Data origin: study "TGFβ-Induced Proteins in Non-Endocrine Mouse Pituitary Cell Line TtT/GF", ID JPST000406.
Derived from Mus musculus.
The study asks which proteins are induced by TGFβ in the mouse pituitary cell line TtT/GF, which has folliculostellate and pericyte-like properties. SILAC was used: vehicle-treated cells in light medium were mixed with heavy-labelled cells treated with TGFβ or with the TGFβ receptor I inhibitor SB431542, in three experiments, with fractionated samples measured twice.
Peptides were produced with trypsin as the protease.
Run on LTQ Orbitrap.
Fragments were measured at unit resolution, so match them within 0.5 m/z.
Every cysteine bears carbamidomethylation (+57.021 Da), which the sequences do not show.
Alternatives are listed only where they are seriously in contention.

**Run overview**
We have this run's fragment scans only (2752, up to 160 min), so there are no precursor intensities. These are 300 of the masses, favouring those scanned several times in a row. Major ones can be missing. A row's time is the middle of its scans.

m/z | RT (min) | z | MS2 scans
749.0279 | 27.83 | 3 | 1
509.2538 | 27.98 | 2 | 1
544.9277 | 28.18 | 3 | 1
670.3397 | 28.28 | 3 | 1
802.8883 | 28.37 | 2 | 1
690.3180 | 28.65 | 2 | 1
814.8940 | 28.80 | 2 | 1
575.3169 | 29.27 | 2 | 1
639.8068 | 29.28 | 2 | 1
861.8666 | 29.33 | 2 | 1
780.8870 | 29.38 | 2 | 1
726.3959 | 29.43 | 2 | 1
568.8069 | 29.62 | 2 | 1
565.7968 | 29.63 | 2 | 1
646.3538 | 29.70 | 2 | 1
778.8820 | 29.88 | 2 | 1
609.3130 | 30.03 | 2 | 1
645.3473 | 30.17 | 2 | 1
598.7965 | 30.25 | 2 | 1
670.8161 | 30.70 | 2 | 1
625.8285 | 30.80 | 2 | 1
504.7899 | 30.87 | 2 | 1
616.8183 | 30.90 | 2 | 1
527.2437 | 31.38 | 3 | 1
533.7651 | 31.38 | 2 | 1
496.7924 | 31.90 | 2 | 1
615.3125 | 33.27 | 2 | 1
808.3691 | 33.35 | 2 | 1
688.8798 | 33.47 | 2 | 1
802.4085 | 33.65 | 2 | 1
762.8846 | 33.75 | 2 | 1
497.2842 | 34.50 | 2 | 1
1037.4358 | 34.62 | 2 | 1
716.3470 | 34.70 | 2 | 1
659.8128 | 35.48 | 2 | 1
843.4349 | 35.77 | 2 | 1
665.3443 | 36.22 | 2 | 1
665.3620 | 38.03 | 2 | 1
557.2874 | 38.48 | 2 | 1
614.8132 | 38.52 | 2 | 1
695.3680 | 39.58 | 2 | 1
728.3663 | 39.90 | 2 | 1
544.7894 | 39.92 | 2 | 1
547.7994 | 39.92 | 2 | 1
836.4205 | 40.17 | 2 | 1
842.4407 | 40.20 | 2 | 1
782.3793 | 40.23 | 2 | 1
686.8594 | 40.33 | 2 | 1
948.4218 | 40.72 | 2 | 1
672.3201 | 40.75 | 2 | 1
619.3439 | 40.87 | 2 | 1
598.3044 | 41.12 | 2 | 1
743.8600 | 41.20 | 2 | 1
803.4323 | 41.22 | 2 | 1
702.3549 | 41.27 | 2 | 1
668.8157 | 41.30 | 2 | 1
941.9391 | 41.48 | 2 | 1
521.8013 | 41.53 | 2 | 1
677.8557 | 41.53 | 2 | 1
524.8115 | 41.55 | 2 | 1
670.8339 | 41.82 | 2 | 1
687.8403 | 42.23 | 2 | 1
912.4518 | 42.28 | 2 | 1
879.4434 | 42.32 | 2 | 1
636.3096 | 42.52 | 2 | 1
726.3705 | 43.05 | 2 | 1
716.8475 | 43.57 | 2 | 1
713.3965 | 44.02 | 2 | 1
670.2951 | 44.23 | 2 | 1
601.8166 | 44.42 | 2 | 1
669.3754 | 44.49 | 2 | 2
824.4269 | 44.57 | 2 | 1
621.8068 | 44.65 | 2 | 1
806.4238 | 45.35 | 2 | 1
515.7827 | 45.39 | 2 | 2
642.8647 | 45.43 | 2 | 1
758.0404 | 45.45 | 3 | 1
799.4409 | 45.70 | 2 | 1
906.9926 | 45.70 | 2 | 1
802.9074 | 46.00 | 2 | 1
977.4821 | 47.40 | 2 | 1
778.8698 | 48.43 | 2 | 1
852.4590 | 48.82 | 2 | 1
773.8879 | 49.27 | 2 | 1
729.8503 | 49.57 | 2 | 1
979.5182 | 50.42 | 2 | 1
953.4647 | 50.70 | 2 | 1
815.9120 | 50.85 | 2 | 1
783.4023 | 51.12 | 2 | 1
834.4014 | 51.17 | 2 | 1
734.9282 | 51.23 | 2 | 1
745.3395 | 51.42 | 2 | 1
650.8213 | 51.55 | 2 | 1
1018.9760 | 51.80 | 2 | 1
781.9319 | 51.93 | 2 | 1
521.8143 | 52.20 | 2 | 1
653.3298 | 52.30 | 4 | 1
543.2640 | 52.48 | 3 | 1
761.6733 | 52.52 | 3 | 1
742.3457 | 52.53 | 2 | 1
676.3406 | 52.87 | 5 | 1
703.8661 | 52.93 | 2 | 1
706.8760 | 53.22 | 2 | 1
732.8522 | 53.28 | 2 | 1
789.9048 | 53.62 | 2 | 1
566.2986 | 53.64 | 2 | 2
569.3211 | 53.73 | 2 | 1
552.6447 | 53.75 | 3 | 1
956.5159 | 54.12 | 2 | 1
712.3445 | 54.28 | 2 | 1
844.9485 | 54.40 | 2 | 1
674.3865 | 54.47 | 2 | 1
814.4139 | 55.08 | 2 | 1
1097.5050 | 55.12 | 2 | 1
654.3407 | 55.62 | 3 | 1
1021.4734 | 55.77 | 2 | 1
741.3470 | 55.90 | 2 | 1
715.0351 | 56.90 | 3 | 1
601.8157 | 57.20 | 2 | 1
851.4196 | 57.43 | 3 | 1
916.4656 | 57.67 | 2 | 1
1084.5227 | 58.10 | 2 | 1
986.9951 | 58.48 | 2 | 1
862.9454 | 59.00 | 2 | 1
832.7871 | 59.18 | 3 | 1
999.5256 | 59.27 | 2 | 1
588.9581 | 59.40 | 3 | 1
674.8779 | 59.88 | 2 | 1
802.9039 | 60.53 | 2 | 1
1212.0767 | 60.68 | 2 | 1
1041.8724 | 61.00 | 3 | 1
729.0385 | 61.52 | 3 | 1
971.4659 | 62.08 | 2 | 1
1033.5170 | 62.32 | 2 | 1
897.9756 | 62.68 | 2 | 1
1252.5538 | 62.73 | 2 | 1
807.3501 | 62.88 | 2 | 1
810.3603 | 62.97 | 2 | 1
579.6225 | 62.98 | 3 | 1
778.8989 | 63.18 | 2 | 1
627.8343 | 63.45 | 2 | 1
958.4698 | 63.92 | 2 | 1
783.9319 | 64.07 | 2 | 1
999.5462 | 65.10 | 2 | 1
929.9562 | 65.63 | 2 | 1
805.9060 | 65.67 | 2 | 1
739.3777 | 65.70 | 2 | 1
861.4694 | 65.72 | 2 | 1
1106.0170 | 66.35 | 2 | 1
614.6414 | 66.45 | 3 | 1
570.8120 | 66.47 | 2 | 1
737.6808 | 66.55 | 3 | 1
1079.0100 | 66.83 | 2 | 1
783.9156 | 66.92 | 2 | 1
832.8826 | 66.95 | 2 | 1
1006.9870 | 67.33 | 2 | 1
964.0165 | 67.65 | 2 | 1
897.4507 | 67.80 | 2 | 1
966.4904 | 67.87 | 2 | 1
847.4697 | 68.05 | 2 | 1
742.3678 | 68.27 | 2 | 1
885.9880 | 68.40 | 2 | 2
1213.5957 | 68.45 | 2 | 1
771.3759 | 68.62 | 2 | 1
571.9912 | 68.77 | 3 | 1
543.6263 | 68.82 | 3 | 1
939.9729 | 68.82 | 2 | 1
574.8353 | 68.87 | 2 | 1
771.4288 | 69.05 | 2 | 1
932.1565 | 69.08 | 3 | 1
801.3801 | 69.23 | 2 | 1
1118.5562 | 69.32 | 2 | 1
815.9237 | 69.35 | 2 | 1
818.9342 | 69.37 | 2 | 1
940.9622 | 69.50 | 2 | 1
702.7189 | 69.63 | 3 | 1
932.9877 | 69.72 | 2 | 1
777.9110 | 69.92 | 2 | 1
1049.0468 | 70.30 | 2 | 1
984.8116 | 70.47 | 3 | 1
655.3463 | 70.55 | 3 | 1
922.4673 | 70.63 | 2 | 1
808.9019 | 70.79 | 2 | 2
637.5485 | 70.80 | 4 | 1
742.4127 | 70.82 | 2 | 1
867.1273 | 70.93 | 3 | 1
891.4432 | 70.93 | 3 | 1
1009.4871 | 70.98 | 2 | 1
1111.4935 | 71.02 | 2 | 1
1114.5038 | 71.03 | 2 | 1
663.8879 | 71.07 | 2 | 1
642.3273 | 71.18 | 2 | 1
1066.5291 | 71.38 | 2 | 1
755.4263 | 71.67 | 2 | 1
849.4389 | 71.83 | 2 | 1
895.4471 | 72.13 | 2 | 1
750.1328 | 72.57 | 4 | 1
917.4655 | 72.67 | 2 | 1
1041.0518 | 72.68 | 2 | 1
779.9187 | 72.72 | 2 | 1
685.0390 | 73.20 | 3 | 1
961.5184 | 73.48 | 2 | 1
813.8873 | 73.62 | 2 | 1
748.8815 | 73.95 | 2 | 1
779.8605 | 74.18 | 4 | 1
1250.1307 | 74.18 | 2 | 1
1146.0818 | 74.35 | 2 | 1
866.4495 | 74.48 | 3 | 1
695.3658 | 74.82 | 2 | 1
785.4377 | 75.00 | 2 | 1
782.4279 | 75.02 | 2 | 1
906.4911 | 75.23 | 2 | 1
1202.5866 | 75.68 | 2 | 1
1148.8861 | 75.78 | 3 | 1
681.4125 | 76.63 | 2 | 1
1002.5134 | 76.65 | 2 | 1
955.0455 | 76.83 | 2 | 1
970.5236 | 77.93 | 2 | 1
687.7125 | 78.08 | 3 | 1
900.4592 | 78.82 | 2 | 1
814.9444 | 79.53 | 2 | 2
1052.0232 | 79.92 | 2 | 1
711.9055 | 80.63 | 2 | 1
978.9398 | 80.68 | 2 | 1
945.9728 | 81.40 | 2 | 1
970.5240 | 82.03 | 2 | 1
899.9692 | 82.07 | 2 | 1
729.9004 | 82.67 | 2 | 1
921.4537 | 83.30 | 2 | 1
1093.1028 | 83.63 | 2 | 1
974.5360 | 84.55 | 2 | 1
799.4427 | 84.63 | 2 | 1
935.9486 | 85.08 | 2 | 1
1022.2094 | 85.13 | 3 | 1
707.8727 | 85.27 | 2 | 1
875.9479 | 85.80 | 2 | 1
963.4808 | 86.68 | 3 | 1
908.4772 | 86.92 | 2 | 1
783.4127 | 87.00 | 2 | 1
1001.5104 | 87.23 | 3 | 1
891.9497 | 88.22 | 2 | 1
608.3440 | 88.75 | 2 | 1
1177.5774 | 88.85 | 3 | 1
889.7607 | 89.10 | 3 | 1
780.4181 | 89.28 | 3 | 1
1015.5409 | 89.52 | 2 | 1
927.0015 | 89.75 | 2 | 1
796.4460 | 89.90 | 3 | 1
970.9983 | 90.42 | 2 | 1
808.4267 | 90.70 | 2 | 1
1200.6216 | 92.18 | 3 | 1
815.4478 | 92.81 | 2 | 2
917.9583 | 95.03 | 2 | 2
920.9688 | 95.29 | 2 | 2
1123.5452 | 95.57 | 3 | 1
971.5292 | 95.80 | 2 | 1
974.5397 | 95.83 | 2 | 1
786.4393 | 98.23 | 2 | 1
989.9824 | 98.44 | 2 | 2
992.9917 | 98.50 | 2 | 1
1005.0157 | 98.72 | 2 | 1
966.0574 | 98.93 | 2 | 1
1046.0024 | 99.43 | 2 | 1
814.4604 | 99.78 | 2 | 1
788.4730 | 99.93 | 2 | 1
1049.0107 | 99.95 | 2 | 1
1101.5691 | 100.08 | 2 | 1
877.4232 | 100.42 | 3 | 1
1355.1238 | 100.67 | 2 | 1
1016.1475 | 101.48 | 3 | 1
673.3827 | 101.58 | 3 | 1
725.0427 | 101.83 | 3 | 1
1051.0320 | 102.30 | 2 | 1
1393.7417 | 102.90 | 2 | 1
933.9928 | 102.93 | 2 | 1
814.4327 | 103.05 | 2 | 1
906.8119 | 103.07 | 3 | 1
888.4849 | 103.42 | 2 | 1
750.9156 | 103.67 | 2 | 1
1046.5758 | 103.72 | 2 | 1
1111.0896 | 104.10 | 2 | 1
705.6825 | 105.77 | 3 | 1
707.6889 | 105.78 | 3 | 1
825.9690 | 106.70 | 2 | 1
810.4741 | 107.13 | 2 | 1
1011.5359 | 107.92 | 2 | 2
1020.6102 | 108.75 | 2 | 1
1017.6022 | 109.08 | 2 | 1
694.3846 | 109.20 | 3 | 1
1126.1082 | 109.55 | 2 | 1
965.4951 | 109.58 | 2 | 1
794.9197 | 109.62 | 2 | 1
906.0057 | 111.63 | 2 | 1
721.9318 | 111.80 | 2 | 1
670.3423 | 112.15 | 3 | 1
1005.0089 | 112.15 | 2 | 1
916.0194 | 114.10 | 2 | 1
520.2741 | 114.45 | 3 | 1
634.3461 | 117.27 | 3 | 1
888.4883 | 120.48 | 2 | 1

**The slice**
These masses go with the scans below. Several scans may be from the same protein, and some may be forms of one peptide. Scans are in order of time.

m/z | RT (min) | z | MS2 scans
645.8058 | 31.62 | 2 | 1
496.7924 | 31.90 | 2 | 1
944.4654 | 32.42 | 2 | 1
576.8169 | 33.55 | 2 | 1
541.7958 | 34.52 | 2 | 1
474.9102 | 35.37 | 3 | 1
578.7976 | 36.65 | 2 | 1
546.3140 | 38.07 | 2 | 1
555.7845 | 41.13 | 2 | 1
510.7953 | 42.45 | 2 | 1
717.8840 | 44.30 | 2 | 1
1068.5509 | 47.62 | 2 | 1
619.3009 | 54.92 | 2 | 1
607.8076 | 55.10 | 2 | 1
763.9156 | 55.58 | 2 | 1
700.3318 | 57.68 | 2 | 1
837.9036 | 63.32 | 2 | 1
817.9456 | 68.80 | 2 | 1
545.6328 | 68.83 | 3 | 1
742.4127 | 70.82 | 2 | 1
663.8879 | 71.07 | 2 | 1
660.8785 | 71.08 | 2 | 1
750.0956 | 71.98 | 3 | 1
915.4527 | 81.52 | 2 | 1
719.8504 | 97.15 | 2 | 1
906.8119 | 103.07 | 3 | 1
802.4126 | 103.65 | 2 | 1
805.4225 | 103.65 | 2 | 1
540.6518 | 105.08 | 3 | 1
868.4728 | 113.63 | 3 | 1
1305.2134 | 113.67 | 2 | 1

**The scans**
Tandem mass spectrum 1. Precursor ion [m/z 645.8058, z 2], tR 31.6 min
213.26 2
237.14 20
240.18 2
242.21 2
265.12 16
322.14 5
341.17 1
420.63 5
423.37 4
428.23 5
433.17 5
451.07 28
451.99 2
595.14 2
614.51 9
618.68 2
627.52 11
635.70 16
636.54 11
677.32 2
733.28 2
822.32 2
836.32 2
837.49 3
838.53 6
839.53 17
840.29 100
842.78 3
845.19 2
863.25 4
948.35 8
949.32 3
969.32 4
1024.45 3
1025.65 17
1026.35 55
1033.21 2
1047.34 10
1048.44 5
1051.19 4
Best candidate: TYGEPESVGMSK(+6.02) - 0.99
From: Emerin (Emd, O08579)
Fragment matches: a2 237.14, b2 265.12, b3 322.14, y8++ 420.63, y4 428.23, b4-H2O 433.17, b4 451.07, b4 iso1 451.99, y11++ 595.14, y6 614.51, y8-H2O 822.32, y8 840.29, b8 863.25, y9 969.32, y10 1026.35, b10 1051.19

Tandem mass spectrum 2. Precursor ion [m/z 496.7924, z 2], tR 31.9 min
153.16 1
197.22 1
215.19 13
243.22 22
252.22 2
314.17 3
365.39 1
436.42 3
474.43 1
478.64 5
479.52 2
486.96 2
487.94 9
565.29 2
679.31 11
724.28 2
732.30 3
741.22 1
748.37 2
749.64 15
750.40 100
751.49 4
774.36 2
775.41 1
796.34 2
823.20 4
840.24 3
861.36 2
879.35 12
Best candidate: IEANEALVK(+6.02) - 0.99
From: ATP synthase F(1) complex subunit delta, mitochondrial (Atp5f1d, Q9D3D9)
Fragment matches: y1 153.16, a2 215.19, b2 243.22, y2 252.22, b3 314.17, y4 436.42, precursor-H2O++ 487.94, y5 565.29, y6 679.31, y7-H2O 732.30, y7 750.40, y7 iso1 751.49, b8-NH3 823.20, b8 840.24, y8 879.35

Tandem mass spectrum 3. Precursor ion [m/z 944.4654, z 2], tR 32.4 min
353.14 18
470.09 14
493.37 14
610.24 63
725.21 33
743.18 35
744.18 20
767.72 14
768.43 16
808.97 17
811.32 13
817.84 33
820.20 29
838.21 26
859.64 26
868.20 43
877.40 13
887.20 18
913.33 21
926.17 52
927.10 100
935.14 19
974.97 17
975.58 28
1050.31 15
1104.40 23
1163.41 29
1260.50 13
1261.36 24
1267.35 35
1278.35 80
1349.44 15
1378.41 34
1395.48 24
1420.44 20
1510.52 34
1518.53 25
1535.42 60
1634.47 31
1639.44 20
Best candidate: NK(+6.02)EDQYEHLDAADVTK(+6.02) - 0.99
From: Heat shock 70 kDa protein 4 (Hspa4, Q61316)
Fragment matches: y3 353.14, y6 610.24, y7 725.21, b13++ 768.43, y14-H2O++ 811.32, b14++ 817.84, y14++ or y8-H2O 820.20, y8 838.21, b15++ 868.20, y15++ 887.20, b7 913.33, precursor-H2O++ 935.14, y9 975.58, b8 1050.31, y10 1104.40, b9 1163.41, b10-H2O 1260.50, b10-NH3 1261.36, y11 1267.35, b10 1278.35, b11 1349.44, y12 1395.48, b12 1420.44, y13 1510.52, b13-NH3 1518.53, b13 1535.42, b14 1634.47, y14 1639.44

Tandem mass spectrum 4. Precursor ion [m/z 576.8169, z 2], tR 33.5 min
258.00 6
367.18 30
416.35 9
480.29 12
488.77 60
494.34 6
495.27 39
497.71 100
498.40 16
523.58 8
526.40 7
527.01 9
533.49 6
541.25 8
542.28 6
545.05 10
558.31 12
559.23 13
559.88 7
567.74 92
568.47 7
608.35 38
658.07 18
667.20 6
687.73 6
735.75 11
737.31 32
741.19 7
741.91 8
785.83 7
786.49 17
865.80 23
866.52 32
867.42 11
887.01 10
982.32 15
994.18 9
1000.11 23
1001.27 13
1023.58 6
Best candidate: SAQEEIQTLK(+6.02) - 0.99
From: Periplakin (Ppl, Q9R269)
Fragment matches: y3 367.18, y8-H2O++ 488.77, y4 495.27, y8++ 497.71, b5-H2O 527.01, y9++ 533.49, b5 545.05, precursor-H2O++ 567.74, y5 608.35, b6 658.07, y6 737.31, b7 786.49, y7 866.52, y7 iso1 867.42, b9-H2O 982.32

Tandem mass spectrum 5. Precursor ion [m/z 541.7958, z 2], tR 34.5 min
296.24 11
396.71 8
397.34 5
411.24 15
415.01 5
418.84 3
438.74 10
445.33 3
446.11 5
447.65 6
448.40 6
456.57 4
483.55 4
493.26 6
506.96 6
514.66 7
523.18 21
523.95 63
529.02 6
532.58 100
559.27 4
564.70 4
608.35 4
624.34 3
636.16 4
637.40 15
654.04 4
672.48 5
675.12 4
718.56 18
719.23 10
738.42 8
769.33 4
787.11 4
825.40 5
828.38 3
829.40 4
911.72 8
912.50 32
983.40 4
Best candidate: VASSTLLDDR(+6.02) - 0.99
From: General vesicular transport factor p115 (Uso1, Q9Z1Z0)
Fragment matches: y2 296.24, y3 411.24, b5 446.11, precursor-H2O++ 532.58, b6 559.27, y5 637.40, b7 672.48, y6 738.42, y7 825.40, y8 912.50

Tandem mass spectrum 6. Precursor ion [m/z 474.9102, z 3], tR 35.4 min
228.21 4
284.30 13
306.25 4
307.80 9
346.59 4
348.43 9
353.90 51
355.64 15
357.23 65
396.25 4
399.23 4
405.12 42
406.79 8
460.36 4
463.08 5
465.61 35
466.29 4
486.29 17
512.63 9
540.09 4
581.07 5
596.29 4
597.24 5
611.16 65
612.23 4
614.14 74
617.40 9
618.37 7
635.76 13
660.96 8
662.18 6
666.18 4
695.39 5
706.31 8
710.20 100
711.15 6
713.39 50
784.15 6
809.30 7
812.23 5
Best candidate: R(+6.02)FDDAVVQSDMK(+6.02) - 0.99
From: Heat shock cognate 71 kDa protein (Hspa8, P63017)
Fragment matches: y2 284.30, b5++ 306.25, y5++ 307.80, y6-H2O++ or y6-NH3++ 348.43, b6++ 355.64, y6++ 357.23, y3 399.23, b7++ 405.12, y7++ 406.79, y4 486.29, b9++ 512.63, b4 540.09, y5-NH3 597.24, b5 611.16, b5 iso1 612.23, y5 614.14, b11++ 635.76, b6 710.20, b6 iso1 711.15, y6 713.39, b7 809.30, y7 812.23

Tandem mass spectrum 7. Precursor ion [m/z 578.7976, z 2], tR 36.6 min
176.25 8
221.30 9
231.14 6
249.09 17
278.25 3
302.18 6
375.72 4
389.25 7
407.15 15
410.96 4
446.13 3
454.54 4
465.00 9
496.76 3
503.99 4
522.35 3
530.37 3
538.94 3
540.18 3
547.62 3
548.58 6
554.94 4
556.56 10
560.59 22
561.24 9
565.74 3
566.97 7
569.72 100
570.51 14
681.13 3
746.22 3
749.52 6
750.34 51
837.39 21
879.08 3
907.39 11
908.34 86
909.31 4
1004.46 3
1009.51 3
Best candidate: FTASPLEEEK(+6.02) - 0.99
From: Biliverdin reductase A (Blvra, Q9CY64)
Fragment matches: b2-H2O 231.14, b2 249.09, b3-H2O 302.18, y6++ 375.72, b4-H2O 389.25, b4 407.15, y4 540.18, precursor-H2O++ 569.72, b7 746.22, y6 750.34, y7 837.39, y8 908.34, y8 iso1 909.31, b9 1004.46, y9 1009.51

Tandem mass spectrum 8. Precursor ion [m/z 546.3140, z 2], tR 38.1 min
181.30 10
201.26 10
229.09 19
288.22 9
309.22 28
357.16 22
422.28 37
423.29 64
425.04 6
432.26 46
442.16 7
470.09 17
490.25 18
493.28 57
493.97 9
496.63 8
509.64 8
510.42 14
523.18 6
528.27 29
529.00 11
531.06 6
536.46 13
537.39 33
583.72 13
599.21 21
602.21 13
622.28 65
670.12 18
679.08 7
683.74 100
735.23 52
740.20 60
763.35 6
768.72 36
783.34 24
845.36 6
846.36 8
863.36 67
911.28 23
Best candidate: VEQLEALQR(+6.02) - 0.99
From: Aldehyde dehydrogenase, dimeric NADP-preferring (Aldh3a1, P47739)
Fragment matches: y1 181.30, b2 229.09, y2 309.22, b3 357.16, y3 422.28, y7++ 432.26, a4 442.16, b4 470.09, y4 493.28, y8++ 496.63, precursor-H2O++ 537.39, b5 599.21, y5 622.28, b6 670.12, y6 735.23, b7 783.34, y7-H2O 845.36, y7-NH3 846.36, y7 863.36, b8 911.28

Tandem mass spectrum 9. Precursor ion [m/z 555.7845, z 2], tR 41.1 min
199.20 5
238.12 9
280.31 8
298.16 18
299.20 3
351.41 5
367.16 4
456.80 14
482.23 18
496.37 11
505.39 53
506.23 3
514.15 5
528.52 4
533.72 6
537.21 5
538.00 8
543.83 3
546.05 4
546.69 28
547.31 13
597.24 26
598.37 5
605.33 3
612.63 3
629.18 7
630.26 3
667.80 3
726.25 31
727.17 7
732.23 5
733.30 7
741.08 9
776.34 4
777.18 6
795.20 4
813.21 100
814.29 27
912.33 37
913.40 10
Best candidate: TPVSEDMLGR(+6.02) - 0.99
From: V-type proton ATPase subunit B, brain isoform (Atp6v1b2, P62814) (or a close relative)
Fragment matches: y2 238.12, b3 298.16, b4-H2O 367.16, y8++ 456.80, y4 482.23, y9-H2O++ 496.37, y9++ 505.39, b5 514.15, precursor-H2O++ 546.69, y5 597.24, y5 iso1 598.37, b6 629.18, b6 iso1 630.26, y6 726.25, y6 iso1 727.17, a7 732.23, y7 813.21, y7 iso1 814.29, y8 912.33, y8 iso1 913.40

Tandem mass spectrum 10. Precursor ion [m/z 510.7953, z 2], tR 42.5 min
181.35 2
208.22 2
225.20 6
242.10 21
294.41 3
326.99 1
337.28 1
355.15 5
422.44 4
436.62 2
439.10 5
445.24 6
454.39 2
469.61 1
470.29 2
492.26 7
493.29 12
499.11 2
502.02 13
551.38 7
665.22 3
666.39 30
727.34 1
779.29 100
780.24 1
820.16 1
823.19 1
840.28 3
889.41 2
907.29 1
Best candidate: LQIDEQLR(+6.02) - 0.99
From: RNA-binding protein FXR1 (Fxr1, Q61584) (or a close relative)
Fragment matches: b2-NH3 225.20, b2 242.10, y2 294.41, b3 355.15, y3 422.44, y7-H2O++ 445.24, y7++ 454.39, b4 470.29, precursor-H2O++ 502.02, y4 551.38, y5 666.39, b6 727.34, y6 779.29, y6 iso1 780.24, b7 840.28

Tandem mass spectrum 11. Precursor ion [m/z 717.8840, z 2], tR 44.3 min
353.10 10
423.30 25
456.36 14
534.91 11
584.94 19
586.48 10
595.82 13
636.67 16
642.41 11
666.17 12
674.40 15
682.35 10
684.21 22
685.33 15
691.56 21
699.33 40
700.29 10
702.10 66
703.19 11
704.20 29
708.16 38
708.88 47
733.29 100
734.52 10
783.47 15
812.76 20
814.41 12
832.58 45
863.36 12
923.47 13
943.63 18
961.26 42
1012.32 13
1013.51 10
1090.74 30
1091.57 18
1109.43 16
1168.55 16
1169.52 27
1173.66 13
Best candidate: SGSLEEVPNVGVNK(+6.02) - 0.99
From: Biliverdin reductase A (Blvra, Q9CY64)
Fragment matches: y4 423.30, b5-H2O 456.36, b7-H2O 684.21, b7 702.10, b7 iso1 703.19, precursor-H2O++ 708.88, y7 733.29, y8 832.58, y9 961.26, b10 1012.32, b10 iso1 1013.51, y10 1090.74, y10 iso1 1091.57, b12 1168.55

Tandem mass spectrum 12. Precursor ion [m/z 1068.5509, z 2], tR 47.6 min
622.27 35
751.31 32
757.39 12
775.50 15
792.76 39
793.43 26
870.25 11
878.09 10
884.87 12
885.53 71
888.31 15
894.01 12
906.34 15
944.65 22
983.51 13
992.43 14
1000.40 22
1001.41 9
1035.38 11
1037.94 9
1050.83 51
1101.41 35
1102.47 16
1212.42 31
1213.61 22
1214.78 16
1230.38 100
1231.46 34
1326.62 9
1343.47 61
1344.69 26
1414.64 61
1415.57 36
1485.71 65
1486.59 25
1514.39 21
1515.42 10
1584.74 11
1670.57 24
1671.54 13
Best candidate: FTTSDVAAIETDK(+6.02)EGVQNAK(+6.02) - 0.99
From: Hexokinase-1 (Hk1, P17710)
Fragment matches: y6 622.27, y7 751.31, y15++ 792.76, b8 793.43, y17-H2O++ 884.87, y8 885.53, b9-H2O 888.31, y17++ 894.01, b9 906.34, y18++ 944.65, y9-NH3 or b19-H2O++ 983.51, b19++ 992.43, y9 1000.40, y9 iso1 1001.41, b10 1035.38, y10 1101.41, y10 iso1 1102.47, y11 1230.38, y11 iso1 1231.46, y12-NH3 1326.62, y12 1343.47, y13 1414.64, y13 iso1 1415.57, y14 1485.71, y14 iso1 1486.59, b14 1514.39, b14 iso1 1515.42, y15 1584.74, b16 1670.57, b16 iso1 1671.54

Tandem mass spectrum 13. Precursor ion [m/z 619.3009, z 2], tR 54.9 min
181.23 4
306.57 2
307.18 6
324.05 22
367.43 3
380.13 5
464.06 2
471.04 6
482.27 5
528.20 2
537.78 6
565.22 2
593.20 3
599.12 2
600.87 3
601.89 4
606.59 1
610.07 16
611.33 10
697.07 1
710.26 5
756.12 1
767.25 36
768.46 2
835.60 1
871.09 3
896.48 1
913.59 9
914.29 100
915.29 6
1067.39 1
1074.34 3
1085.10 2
Best candidate: YCFGVEDTLK(+6.02) - 0.99
From: Eukaryotic peptide chain release factor subunit 1 (Etf1, Q8BWY3)
Fragment matches: b2 324.05, b3 471.04, y4 482.27, b4 528.20, y9++ 537.78, y5-H2O 593.20, a5 599.12, precursor-H2O++ 610.07, y5 611.33, y6 710.26, b6 756.12, y7 767.25, b7 871.09, y8 914.29, y8 iso1 915.29, b9-H2O 1067.39, y9 1074.34

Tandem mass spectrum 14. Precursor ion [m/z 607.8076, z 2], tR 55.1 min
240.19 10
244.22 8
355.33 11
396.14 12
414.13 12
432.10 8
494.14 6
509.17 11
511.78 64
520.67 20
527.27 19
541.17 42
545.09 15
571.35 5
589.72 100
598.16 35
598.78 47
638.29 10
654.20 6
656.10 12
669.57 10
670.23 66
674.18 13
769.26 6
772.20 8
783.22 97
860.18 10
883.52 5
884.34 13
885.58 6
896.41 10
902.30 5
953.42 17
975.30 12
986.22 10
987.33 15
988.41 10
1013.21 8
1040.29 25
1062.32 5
Best candidate: SSSGLLEWDSK(+6.02) - 0.99
From: Heterogeneous nuclear ribonucleoprotein L (Hnrnpl, Q8R081)
Fragment matches: y2 240.19, b5-H2O 414.13, b5 432.10, y9-H2O++ 511.78, y9++ 520.67, y4 541.17, b6 545.09, precursor-H2O++ 598.78, b7-H2O 656.10, y5 670.23, b7 674.18, y6 783.22, b8 860.18, y7 896.41, y8 953.42, b9 975.30, y9 1040.29, b10 1062.32

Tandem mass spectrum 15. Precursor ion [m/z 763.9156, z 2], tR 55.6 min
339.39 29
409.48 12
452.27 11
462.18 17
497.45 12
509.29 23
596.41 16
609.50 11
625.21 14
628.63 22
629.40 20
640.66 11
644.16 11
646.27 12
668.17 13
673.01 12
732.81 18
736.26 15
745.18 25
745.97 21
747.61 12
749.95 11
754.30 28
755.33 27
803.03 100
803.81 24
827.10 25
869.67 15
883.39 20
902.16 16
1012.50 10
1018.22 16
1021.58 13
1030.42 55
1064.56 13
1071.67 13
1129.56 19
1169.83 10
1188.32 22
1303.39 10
Best candidate: AVVQVFEGTSGIDAK(+6.02) - 0.99
From: V-type proton ATPase subunit B, brain isoform (Atp6v1b2, P62814)
Fragment matches: y4 452.27, y5 509.29, y6 596.41, y8 754.30, y9 883.39, y10-H2O 1012.50, y10 1030.42, y11 1129.56

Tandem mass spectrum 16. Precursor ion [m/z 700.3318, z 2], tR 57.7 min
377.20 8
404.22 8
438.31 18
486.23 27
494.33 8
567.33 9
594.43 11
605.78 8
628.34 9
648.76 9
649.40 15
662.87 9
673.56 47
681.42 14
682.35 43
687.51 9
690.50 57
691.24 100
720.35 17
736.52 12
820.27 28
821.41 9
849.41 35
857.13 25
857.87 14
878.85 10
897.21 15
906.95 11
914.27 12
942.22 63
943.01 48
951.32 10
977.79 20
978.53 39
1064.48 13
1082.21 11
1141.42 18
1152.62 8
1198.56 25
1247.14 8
Best candidate: SNGYEEAYSVFK(+6.02) - 0.99
From: Platelet-activating factor acetylhydrolase IB subunit beta (Pafah1b1, P63005)
Fragment matches: b4-H2O 404.22, y4 486.23, y5 649.40, precursor-H2O++ 691.24, y6 720.35, y7 849.41, b8-NH3 897.21, b8 914.27, y8 978.53, y9 1141.42, y10 1198.56

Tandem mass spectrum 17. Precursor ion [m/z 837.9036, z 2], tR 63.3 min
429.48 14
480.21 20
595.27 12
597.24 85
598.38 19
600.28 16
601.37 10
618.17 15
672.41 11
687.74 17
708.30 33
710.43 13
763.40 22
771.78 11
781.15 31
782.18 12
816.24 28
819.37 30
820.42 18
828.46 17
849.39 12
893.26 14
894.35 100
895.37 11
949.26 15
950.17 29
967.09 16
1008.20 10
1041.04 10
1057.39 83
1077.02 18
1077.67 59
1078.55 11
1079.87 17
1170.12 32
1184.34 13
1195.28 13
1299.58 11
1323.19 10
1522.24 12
Best candidate: CTNELYWLDQQAK(+6.02) - 0.99
From: Periplakin (Ppl, Q9R269)
Fragment matches: y4 480.21, y5 595.27, b5 618.17, y6 708.30, b6 781.15, b6 iso1 782.18, y7 894.35, y7 iso1 895.37, b7-H2O 949.26, b7-NH3 950.17, y8 1057.39, b9 1195.28, y10 1299.58

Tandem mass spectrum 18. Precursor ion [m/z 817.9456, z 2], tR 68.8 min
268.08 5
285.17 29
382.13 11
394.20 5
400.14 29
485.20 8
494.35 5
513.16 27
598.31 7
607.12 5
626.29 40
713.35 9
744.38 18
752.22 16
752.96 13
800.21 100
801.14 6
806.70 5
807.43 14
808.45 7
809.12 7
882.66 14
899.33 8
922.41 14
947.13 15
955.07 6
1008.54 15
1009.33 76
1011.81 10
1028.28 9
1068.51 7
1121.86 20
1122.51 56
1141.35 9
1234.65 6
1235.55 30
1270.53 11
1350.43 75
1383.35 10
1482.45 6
Best candidate: FHDIISDAEIEIVK(+6.02) - 0.99
From: Prolyl 4-hydroxylase subunit alpha-1 (P4ha1, Q60715)
Fragment matches: b2-NH3 268.08, b2 285.17, b3-H2O 382.13, b3 400.14, a4 485.20, y4 494.35, b4 513.16, a5 598.31, y5 607.12, b5 626.29, b6 713.35, y13++ 744.38, y7 807.43, y7 iso1 808.45, precursor-H2O++ 809.12, b8 899.33, y8 922.41, y9 1009.33, b9 1028.28, y10 1122.51, b10 1141.35, y11 1235.55, b11 1270.53, y12 1350.43, b12 1383.35, b13 1482.45

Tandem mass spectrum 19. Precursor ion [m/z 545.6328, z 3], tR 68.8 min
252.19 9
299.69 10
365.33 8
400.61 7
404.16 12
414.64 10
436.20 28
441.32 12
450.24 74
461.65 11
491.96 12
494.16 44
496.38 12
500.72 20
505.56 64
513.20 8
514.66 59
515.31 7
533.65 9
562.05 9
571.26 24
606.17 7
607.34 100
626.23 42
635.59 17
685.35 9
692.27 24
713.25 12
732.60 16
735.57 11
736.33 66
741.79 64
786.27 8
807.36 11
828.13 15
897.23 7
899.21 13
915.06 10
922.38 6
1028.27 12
Same neutral mass as scan 18, at another charge and at about the same time. The peaks in common include scan 18's b5, b6, b8, b9, y4, y5, y7 and y8.
Best candidate: FHDIISDAEIEIVK(+6.02) - 0.99
From: Prolyl 4-hydroxylase subunit alpha-1 (P4ha1, Q60715)
Fragment matches: y2 252.19, y3 365.33, y7++ 404.16, b7++ 414.64, b8-H2O++ 441.32, b8++ 450.24, y8++ 461.65, y4 494.16, y9++ or b9-H2O++ 505.56, b4 513.20, b9++ 514.66, y10++ or b10-H2O++ 562.05, b10++ 571.26, y5 607.34, b5 626.23, b11++ 635.59, b12++ 692.27, b6 713.25, y6 736.33, b13++ 741.79, y7 807.36, b7 828.13, b8 899.21, y8 922.38, b9 1028.27

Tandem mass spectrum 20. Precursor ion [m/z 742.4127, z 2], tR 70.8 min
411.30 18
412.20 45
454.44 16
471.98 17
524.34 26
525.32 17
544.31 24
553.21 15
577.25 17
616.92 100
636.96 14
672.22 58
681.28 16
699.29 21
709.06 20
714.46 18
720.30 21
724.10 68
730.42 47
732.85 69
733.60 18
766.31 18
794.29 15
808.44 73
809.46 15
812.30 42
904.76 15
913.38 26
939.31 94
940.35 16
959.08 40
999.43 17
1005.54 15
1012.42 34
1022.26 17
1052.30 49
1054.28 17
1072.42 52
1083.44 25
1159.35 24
Best candidate: VAETAVQLFISGDK(+6.02) - 0.99
From: Eukaryotic peptide chain release factor subunit 1 (Etf1, Q8BWY3)
Fragment matches: y4 412.20, b5 471.98, b6-H2O 553.21, y6 672.22, b7-H2O 681.28, b7 699.29, b8-H2O 794.29, b8 812.30, y8 913.38, y9 1012.42, b10 1072.42, y10 1083.44

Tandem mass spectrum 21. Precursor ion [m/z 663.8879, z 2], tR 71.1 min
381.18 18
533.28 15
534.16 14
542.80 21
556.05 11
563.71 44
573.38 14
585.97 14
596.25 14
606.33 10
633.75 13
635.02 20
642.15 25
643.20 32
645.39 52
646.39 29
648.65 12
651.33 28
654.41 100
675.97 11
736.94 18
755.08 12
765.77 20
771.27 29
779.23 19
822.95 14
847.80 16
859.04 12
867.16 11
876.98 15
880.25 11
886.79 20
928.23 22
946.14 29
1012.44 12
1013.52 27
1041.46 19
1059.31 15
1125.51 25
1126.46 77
Best candidate: TVLELQYVLDK(+6.02) - 0.99
From: Caprin-1 (Caprin1, Q60865)
Fragment matches: y3 381.18, b5 556.05, y9++ 563.71, y5 643.20, precursor-H2O++ 654.41, y6 771.27, b8-H2O 928.23, y8 1013.52, b9-H2O 1041.46, b9 1059.31, y9 1126.46

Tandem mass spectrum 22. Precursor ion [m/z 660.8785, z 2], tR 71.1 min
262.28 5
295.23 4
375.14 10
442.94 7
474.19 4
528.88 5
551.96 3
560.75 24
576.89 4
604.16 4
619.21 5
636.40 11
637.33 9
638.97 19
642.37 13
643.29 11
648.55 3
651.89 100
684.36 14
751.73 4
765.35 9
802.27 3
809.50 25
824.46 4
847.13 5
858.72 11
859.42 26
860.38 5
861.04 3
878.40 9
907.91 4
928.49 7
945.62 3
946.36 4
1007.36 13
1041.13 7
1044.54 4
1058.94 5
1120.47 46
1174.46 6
Against scan 21, the neutral mass is about 6.02 Da lighter. Moved by the same mass, divided by the ion's charge: scan 21's y3 to 375.14, y6 to 765.35, y8 to 1007.36, y9 to 1120.47, y9++ to 560.75.
Best candidate: TVLELQYVLDK - 0.99
From: Caprin-1 (Caprin1, Q60865)
Fragment matches: y2 262.28, y3 375.14, y4 474.19, y9++ 560.75, y5-H2O 619.21, precursor-H2O++ 651.89, b6 684.36, y6 765.35, y7 878.40, b8-H2O 928.49, b8 946.36, y8 1007.36, y9 1120.47, b10 1174.46

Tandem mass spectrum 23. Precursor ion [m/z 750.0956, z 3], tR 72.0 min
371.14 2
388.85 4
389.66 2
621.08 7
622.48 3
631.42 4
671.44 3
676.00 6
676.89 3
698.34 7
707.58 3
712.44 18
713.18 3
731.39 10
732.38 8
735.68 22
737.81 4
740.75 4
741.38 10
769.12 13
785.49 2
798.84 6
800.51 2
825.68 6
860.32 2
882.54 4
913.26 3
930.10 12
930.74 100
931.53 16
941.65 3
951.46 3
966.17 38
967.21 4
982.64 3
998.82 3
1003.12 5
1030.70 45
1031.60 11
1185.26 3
Best candidate: STEAPLIIR(+6.02)PDSGNPLDTVLK(+6.02) - 0.90
From: Nicotinamide phosphoribosyltransferase (Nampt, Q99KQ4)
Fragment matches: b4-H2O 371.14, y12++ 631.42, b7 or y13++ 712.44, y14++ or b15-H2O++ 769.12, y17++ 930.74, y18++ 966.17, y19++ 1030.70

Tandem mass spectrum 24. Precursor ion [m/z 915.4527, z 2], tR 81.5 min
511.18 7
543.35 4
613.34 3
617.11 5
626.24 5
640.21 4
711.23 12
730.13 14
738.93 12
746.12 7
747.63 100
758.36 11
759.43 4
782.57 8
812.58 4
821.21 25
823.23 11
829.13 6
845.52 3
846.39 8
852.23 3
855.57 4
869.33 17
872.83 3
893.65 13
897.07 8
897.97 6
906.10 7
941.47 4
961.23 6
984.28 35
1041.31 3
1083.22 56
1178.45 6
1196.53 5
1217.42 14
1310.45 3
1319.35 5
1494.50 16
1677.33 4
Best candidate: MGFPSNIVDSAAENMIK(+6.02) - 0.99
From: Succinate--CoA ligase [ADP-forming] subunit beta, mitochondrial (Sucla2, Q9Z2I9)
Fragment matches: y4 511.18, b6-NH3 617.11, y5 640.21, y6 711.23, b7-NH3 730.13, y14-H2O++ 738.93, y14++ 747.63, y7 782.57, y15++ 821.21, b8-NH3 829.13, b8 846.39, y8-NH3 852.23, y8 869.33, b9 961.23, y9 984.28, y10 1083.22, y11-H2O 1178.45, y11 1196.53, y12 1310.45, b13 1319.35, y14 1494.50

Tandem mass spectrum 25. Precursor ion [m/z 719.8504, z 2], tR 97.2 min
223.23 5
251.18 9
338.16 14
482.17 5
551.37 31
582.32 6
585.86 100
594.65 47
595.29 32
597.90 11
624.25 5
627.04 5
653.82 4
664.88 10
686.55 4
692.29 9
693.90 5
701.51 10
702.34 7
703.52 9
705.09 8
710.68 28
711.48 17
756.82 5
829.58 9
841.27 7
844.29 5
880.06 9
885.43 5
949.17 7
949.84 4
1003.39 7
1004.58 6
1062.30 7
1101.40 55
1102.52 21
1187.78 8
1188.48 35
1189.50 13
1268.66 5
Best candidate: SYSPYDMLESIK(+6.02) - 0.95
From: Annexin A2 (Anxa2, P07356)
Fragment matches: b2 251.18, b3 338.16, y4 482.17, y9++ 551.37, y10-H2O++ 585.86, y10++ 594.65, y5 595.29, b5 597.90, precursor-H2O++ 710.68, y7 841.27, b7 844.29, y9 1101.40, y9 iso1 1102.52, y10 1188.48, y10 iso1 1189.50

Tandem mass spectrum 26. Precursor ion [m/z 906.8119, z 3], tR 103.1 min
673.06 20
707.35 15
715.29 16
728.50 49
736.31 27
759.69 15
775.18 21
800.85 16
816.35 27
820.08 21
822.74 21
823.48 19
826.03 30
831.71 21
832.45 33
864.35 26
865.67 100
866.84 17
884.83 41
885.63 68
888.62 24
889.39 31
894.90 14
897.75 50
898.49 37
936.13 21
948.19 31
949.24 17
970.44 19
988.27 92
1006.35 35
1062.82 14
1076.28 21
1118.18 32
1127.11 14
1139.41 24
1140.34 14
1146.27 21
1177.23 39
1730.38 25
Best candidate: LQCENVQDMPVFGIVPAIIQTPSR(+6.02) - 0.60 or none of these - 0.40
From: Disintegrin and metalloproteinase domain-containing protein 9 (Adam9, Q61072), if the peptide is right
Fragment matches: y6 707.35, b13++ 759.69, y15++ 800.85, b14++ 816.35, y7 820.08, b15++ 865.67, y9 988.27, b18++ 1006.35, b19++ 1062.82, b9 1118.18, b20++ 1127.11, b21++ 1177.23, b15 1730.38

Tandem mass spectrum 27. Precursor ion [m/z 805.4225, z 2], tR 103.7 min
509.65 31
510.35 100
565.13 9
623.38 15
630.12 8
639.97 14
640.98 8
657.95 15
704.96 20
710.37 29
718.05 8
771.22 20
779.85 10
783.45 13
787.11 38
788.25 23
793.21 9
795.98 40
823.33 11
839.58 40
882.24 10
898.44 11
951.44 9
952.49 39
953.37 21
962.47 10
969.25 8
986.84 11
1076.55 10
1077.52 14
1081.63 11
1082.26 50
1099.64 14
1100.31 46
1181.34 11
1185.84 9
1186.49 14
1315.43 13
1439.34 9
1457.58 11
Best candidate: MYESFIESLPFLK(+6.02) - 0.99
From: cAMP-dependent protein kinase type II-beta regulatory subunit (Prkar2b, P31324)
Fragment matches: y4 510.35, y5 623.38, a5 630.12, b5-H2O 639.97, b5-H2O iso1 640.98, y6 710.37, b6 771.22, precursor-H2O++ 795.98, y7 839.58, b7-H2O 882.24, y8 952.49, y8 iso1 953.37, b8-H2O 969.25, y9-H2O 1081.63, b9-H2O 1082.26, y9 1099.64, b9 1100.31, y10 1186.49, y11 1315.43, b12 1457.58

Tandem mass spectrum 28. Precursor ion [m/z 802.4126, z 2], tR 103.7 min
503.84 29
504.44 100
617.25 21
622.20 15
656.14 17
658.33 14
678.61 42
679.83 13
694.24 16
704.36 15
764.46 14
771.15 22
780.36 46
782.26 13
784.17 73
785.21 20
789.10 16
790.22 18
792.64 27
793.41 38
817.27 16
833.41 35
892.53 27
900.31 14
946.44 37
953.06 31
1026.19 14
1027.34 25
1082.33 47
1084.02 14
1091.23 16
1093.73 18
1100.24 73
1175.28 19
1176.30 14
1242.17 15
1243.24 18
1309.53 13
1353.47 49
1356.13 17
Relative to scan 27, the neutral mass is about 6.02 Da lighter. The peaks in common include scan 27's b6 and b9. Moved by the same mass: scan 27's y4 to 504.44, y5 to 617.25, y6 to 704.36, y7 to 833.41, y8 to 946.44.
Best candidate: MYESFIESLPFLK - 0.99
From: cAMP-dependent protein kinase type II-beta regulatory subunit (Prkar2b, P31324)
Fragment matches: y4 504.44, y5 617.25, b5 658.33, y6 704.36, b6 771.15, precursor-H2O++ 793.41, y7 833.41, b7 900.31, y8 946.44, b9-H2O 1082.33, y9 1093.73, b9 1100.24, y11 1309.53

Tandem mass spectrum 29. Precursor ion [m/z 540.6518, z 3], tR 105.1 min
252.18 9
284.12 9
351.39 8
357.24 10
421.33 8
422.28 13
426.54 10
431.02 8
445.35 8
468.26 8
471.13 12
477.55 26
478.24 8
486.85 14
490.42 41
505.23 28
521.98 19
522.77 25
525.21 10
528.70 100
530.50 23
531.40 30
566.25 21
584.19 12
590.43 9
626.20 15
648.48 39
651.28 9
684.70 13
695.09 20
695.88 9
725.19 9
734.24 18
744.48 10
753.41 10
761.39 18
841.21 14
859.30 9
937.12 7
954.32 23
Best candidate: ETSGNLEQLLLAVVK(+6.02) - 0.99
From: Annexin A5 (Anxa5, P48036)
Fragment matches: y2 252.18, y3 351.39, b7-H2O++ or b4-H2O 357.24, b8-H2O++ 421.33, y4 422.28, y8++ 445.35, b5-H2O 471.13, b9++ 486.85, y10++ 566.25, b6-H2O 584.19, y6 648.48, b14++ 734.24, y7 761.39, b8 859.30

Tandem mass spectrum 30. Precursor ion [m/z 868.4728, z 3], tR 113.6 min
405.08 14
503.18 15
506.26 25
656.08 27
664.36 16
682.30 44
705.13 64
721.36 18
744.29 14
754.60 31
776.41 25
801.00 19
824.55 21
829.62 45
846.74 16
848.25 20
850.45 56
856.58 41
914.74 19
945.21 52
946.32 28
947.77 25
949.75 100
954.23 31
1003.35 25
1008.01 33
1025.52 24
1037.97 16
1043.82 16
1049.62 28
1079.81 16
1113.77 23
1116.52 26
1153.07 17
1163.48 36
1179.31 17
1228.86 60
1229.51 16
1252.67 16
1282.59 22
Best candidate: LAYVAAGDLAPINAFIGGLAAQEVMK - 0.90
From: Ubiquitin-like modifier-activating enzyme 1 (Uba1, Q02053)
Fragment matches: y4 506.26, y6 705.13, b15++ 744.29, y7 776.41, b16++ 801.00, b17++ or y16++ 829.62, b19++ 914.74, b10 945.21, b20++ 949.75, y10 1003.35, y20++ 1008.01, y21++ 1043.82, b22++ 1049.62, b23++ 1113.77, y11 1116.52, b24++ 1163.48, b25++ 1228.86

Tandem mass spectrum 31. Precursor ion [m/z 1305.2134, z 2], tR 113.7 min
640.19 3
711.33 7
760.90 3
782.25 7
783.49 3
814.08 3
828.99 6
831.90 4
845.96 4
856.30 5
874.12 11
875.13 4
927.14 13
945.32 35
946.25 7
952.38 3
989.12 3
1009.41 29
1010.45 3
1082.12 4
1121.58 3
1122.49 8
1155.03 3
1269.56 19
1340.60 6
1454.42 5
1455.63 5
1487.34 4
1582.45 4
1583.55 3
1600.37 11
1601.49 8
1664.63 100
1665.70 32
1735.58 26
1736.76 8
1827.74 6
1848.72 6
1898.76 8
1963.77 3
Compared with scan 30, this peptide measures about 6.02 Da heavier. Shared peaks include scan 30's b10. Moved by the same mass: scan 30's y6 to 711.33, y7 to 782.25, y10 to 1009.41, y11 to 1122.49.
Best candidate: LAYVAAGDLAPINAFIGGLAAQEVMK(+6.02) - 0.99
From: Ubiquitin-like modifier-activating enzyme 1 (Uba1, Q02053)
Fragment matches: y5 640.19, y6 711.33, y7 782.25, b9-H2O 856.30, b9 874.12, b9 iso1 875.13, b10-H2O 927.14, b10 945.32, b10 iso1 946.25, y9 952.38, y10 1009.41, y10 iso1 1010.45, y22++ 1082.12, y11 1122.49, y12 or b13 1269.56, y14 1454.42, y16 1664.63, y16 iso1 1665.70, y17 1735.58, y17 iso1 1736.76, b19 1827.74, y18 1848.72, b20 1898.76, y19 1963.77

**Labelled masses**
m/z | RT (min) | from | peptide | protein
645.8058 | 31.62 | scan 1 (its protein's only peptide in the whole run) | TYGEPESVGMSK(+6.02) | Emd (rests on one peptide)
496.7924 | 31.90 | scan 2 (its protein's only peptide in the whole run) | IEANEALVK(+6.02) | Atp5f1d (rests on one peptide)
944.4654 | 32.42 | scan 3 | NK(+6.02)EDQYEHLDAADVTK(+6.02) | Hspa4
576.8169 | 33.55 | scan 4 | SAQEEIQTLK(+6.02) | Ppl
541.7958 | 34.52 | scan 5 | VASSTLLDDR(+6.02) | Uso1
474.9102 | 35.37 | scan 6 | R(+6.02)FDDAVVQSDMK(+6.02) | Hspa8
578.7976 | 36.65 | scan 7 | FTASPLEEEK(+6.02) | Blvra
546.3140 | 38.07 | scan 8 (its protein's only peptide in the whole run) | VEQLEALQR(+6.02) | Aldh3a1 (rests on one peptide)
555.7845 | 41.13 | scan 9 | TPVSEDMLGR(+6.02) | Atp6v1b2 (or a close relative)
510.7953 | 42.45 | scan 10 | LQIDEQLR(+6.02) | Fxr1 (or a close relative)
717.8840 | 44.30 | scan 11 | SGSLEEVPNVGVNK(+6.02) | Blvra
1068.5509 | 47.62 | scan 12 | FTTSDVAAIETDK(+6.02)EGVQNAK(+6.02) | Hk1
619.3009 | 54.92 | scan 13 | YCFGVEDTLK(+6.02) | Etf1
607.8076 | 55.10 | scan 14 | SSSGLLEWDSK(+6.02) | Hnrnpl
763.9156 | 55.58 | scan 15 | AVVQVFEGTSGIDAK(+6.02) | Atp6v1b2
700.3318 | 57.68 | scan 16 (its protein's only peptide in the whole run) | SNGYEEAYSVFK(+6.02) | Pafah1b1 (rests on one peptide)
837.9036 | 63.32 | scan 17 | CTNELYWLDQQAK(+6.02) | Ppl
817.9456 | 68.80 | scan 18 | FHDIISDAEIEIVK(+6.02) | P4ha1
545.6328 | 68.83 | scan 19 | FHDIISDAEIEIVK(+6.02) | P4ha1
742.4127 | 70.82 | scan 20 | VAETAVQLFISGDK(+6.02) | Etf1
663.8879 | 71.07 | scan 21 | TVLELQYVLDK(+6.02) | Caprin1
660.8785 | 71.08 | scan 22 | TVLELQYVLDK | Caprin1
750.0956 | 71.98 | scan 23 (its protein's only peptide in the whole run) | STEAPLIIR(+6.02)PDSGNPLDTVLK(+6.02) | Nampt (rests on one peptide)
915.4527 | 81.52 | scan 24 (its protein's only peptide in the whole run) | MGFPSNIVDSAAENMIK(+6.02) | Sucla2 (rests on one peptide)
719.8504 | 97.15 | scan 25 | SYSPYDMLESIK(+6.02) | Anxa2
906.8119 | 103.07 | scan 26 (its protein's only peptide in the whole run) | LQCENVQDMPVFGIVPAIIQTPSR(+6.02) (uncertain) | Adam9, if the peptide is right (rests on one peptide)
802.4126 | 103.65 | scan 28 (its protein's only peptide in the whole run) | MYESFIESLPFLK | Prkar2b (rests on one peptide)
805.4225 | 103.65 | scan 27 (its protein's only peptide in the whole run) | MYESFIESLPFLK(+6.02) | Prkar2b (rests on one peptide)
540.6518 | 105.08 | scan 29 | ETSGNLEQLLLAVVK(+6.02) | Anxa5
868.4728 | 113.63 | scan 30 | LAYVAAGDLAPINAFIGGLAAQEVMK | Uba1
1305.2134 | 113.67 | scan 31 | LAYVAAGDLAPINAFIGGLAAQEVMK(+6.02) | Uba1

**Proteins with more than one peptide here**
- Scans 4 and 17: 2 peptides of Periplakin (Ppl, Q9R269). These scans cover residues 220-232 and 913-922 of its 1755 residues.
- Scans 7 and 11: 2 peptides of Biliverdin reductase A (Blvra, Q9CY64). These scans cover residues 151-160 and 234-247 of its 295 residues.
- Scans 9 and 15: 2 peptides of V-type proton ATPase subunit B, brain isoform (Atp6v1b2, P62814). These scans cover residues 94-108 and 121-130 of its 511 residues. 1 of the peptides could also come from a close relative.
- Scans 13 and 20: 2 peptides of Eukaryotic peptide chain release factor subunit 1 (Etf1, Q8BWY3). These scans cover residues 205-218 and 301-310 of its 437 residues.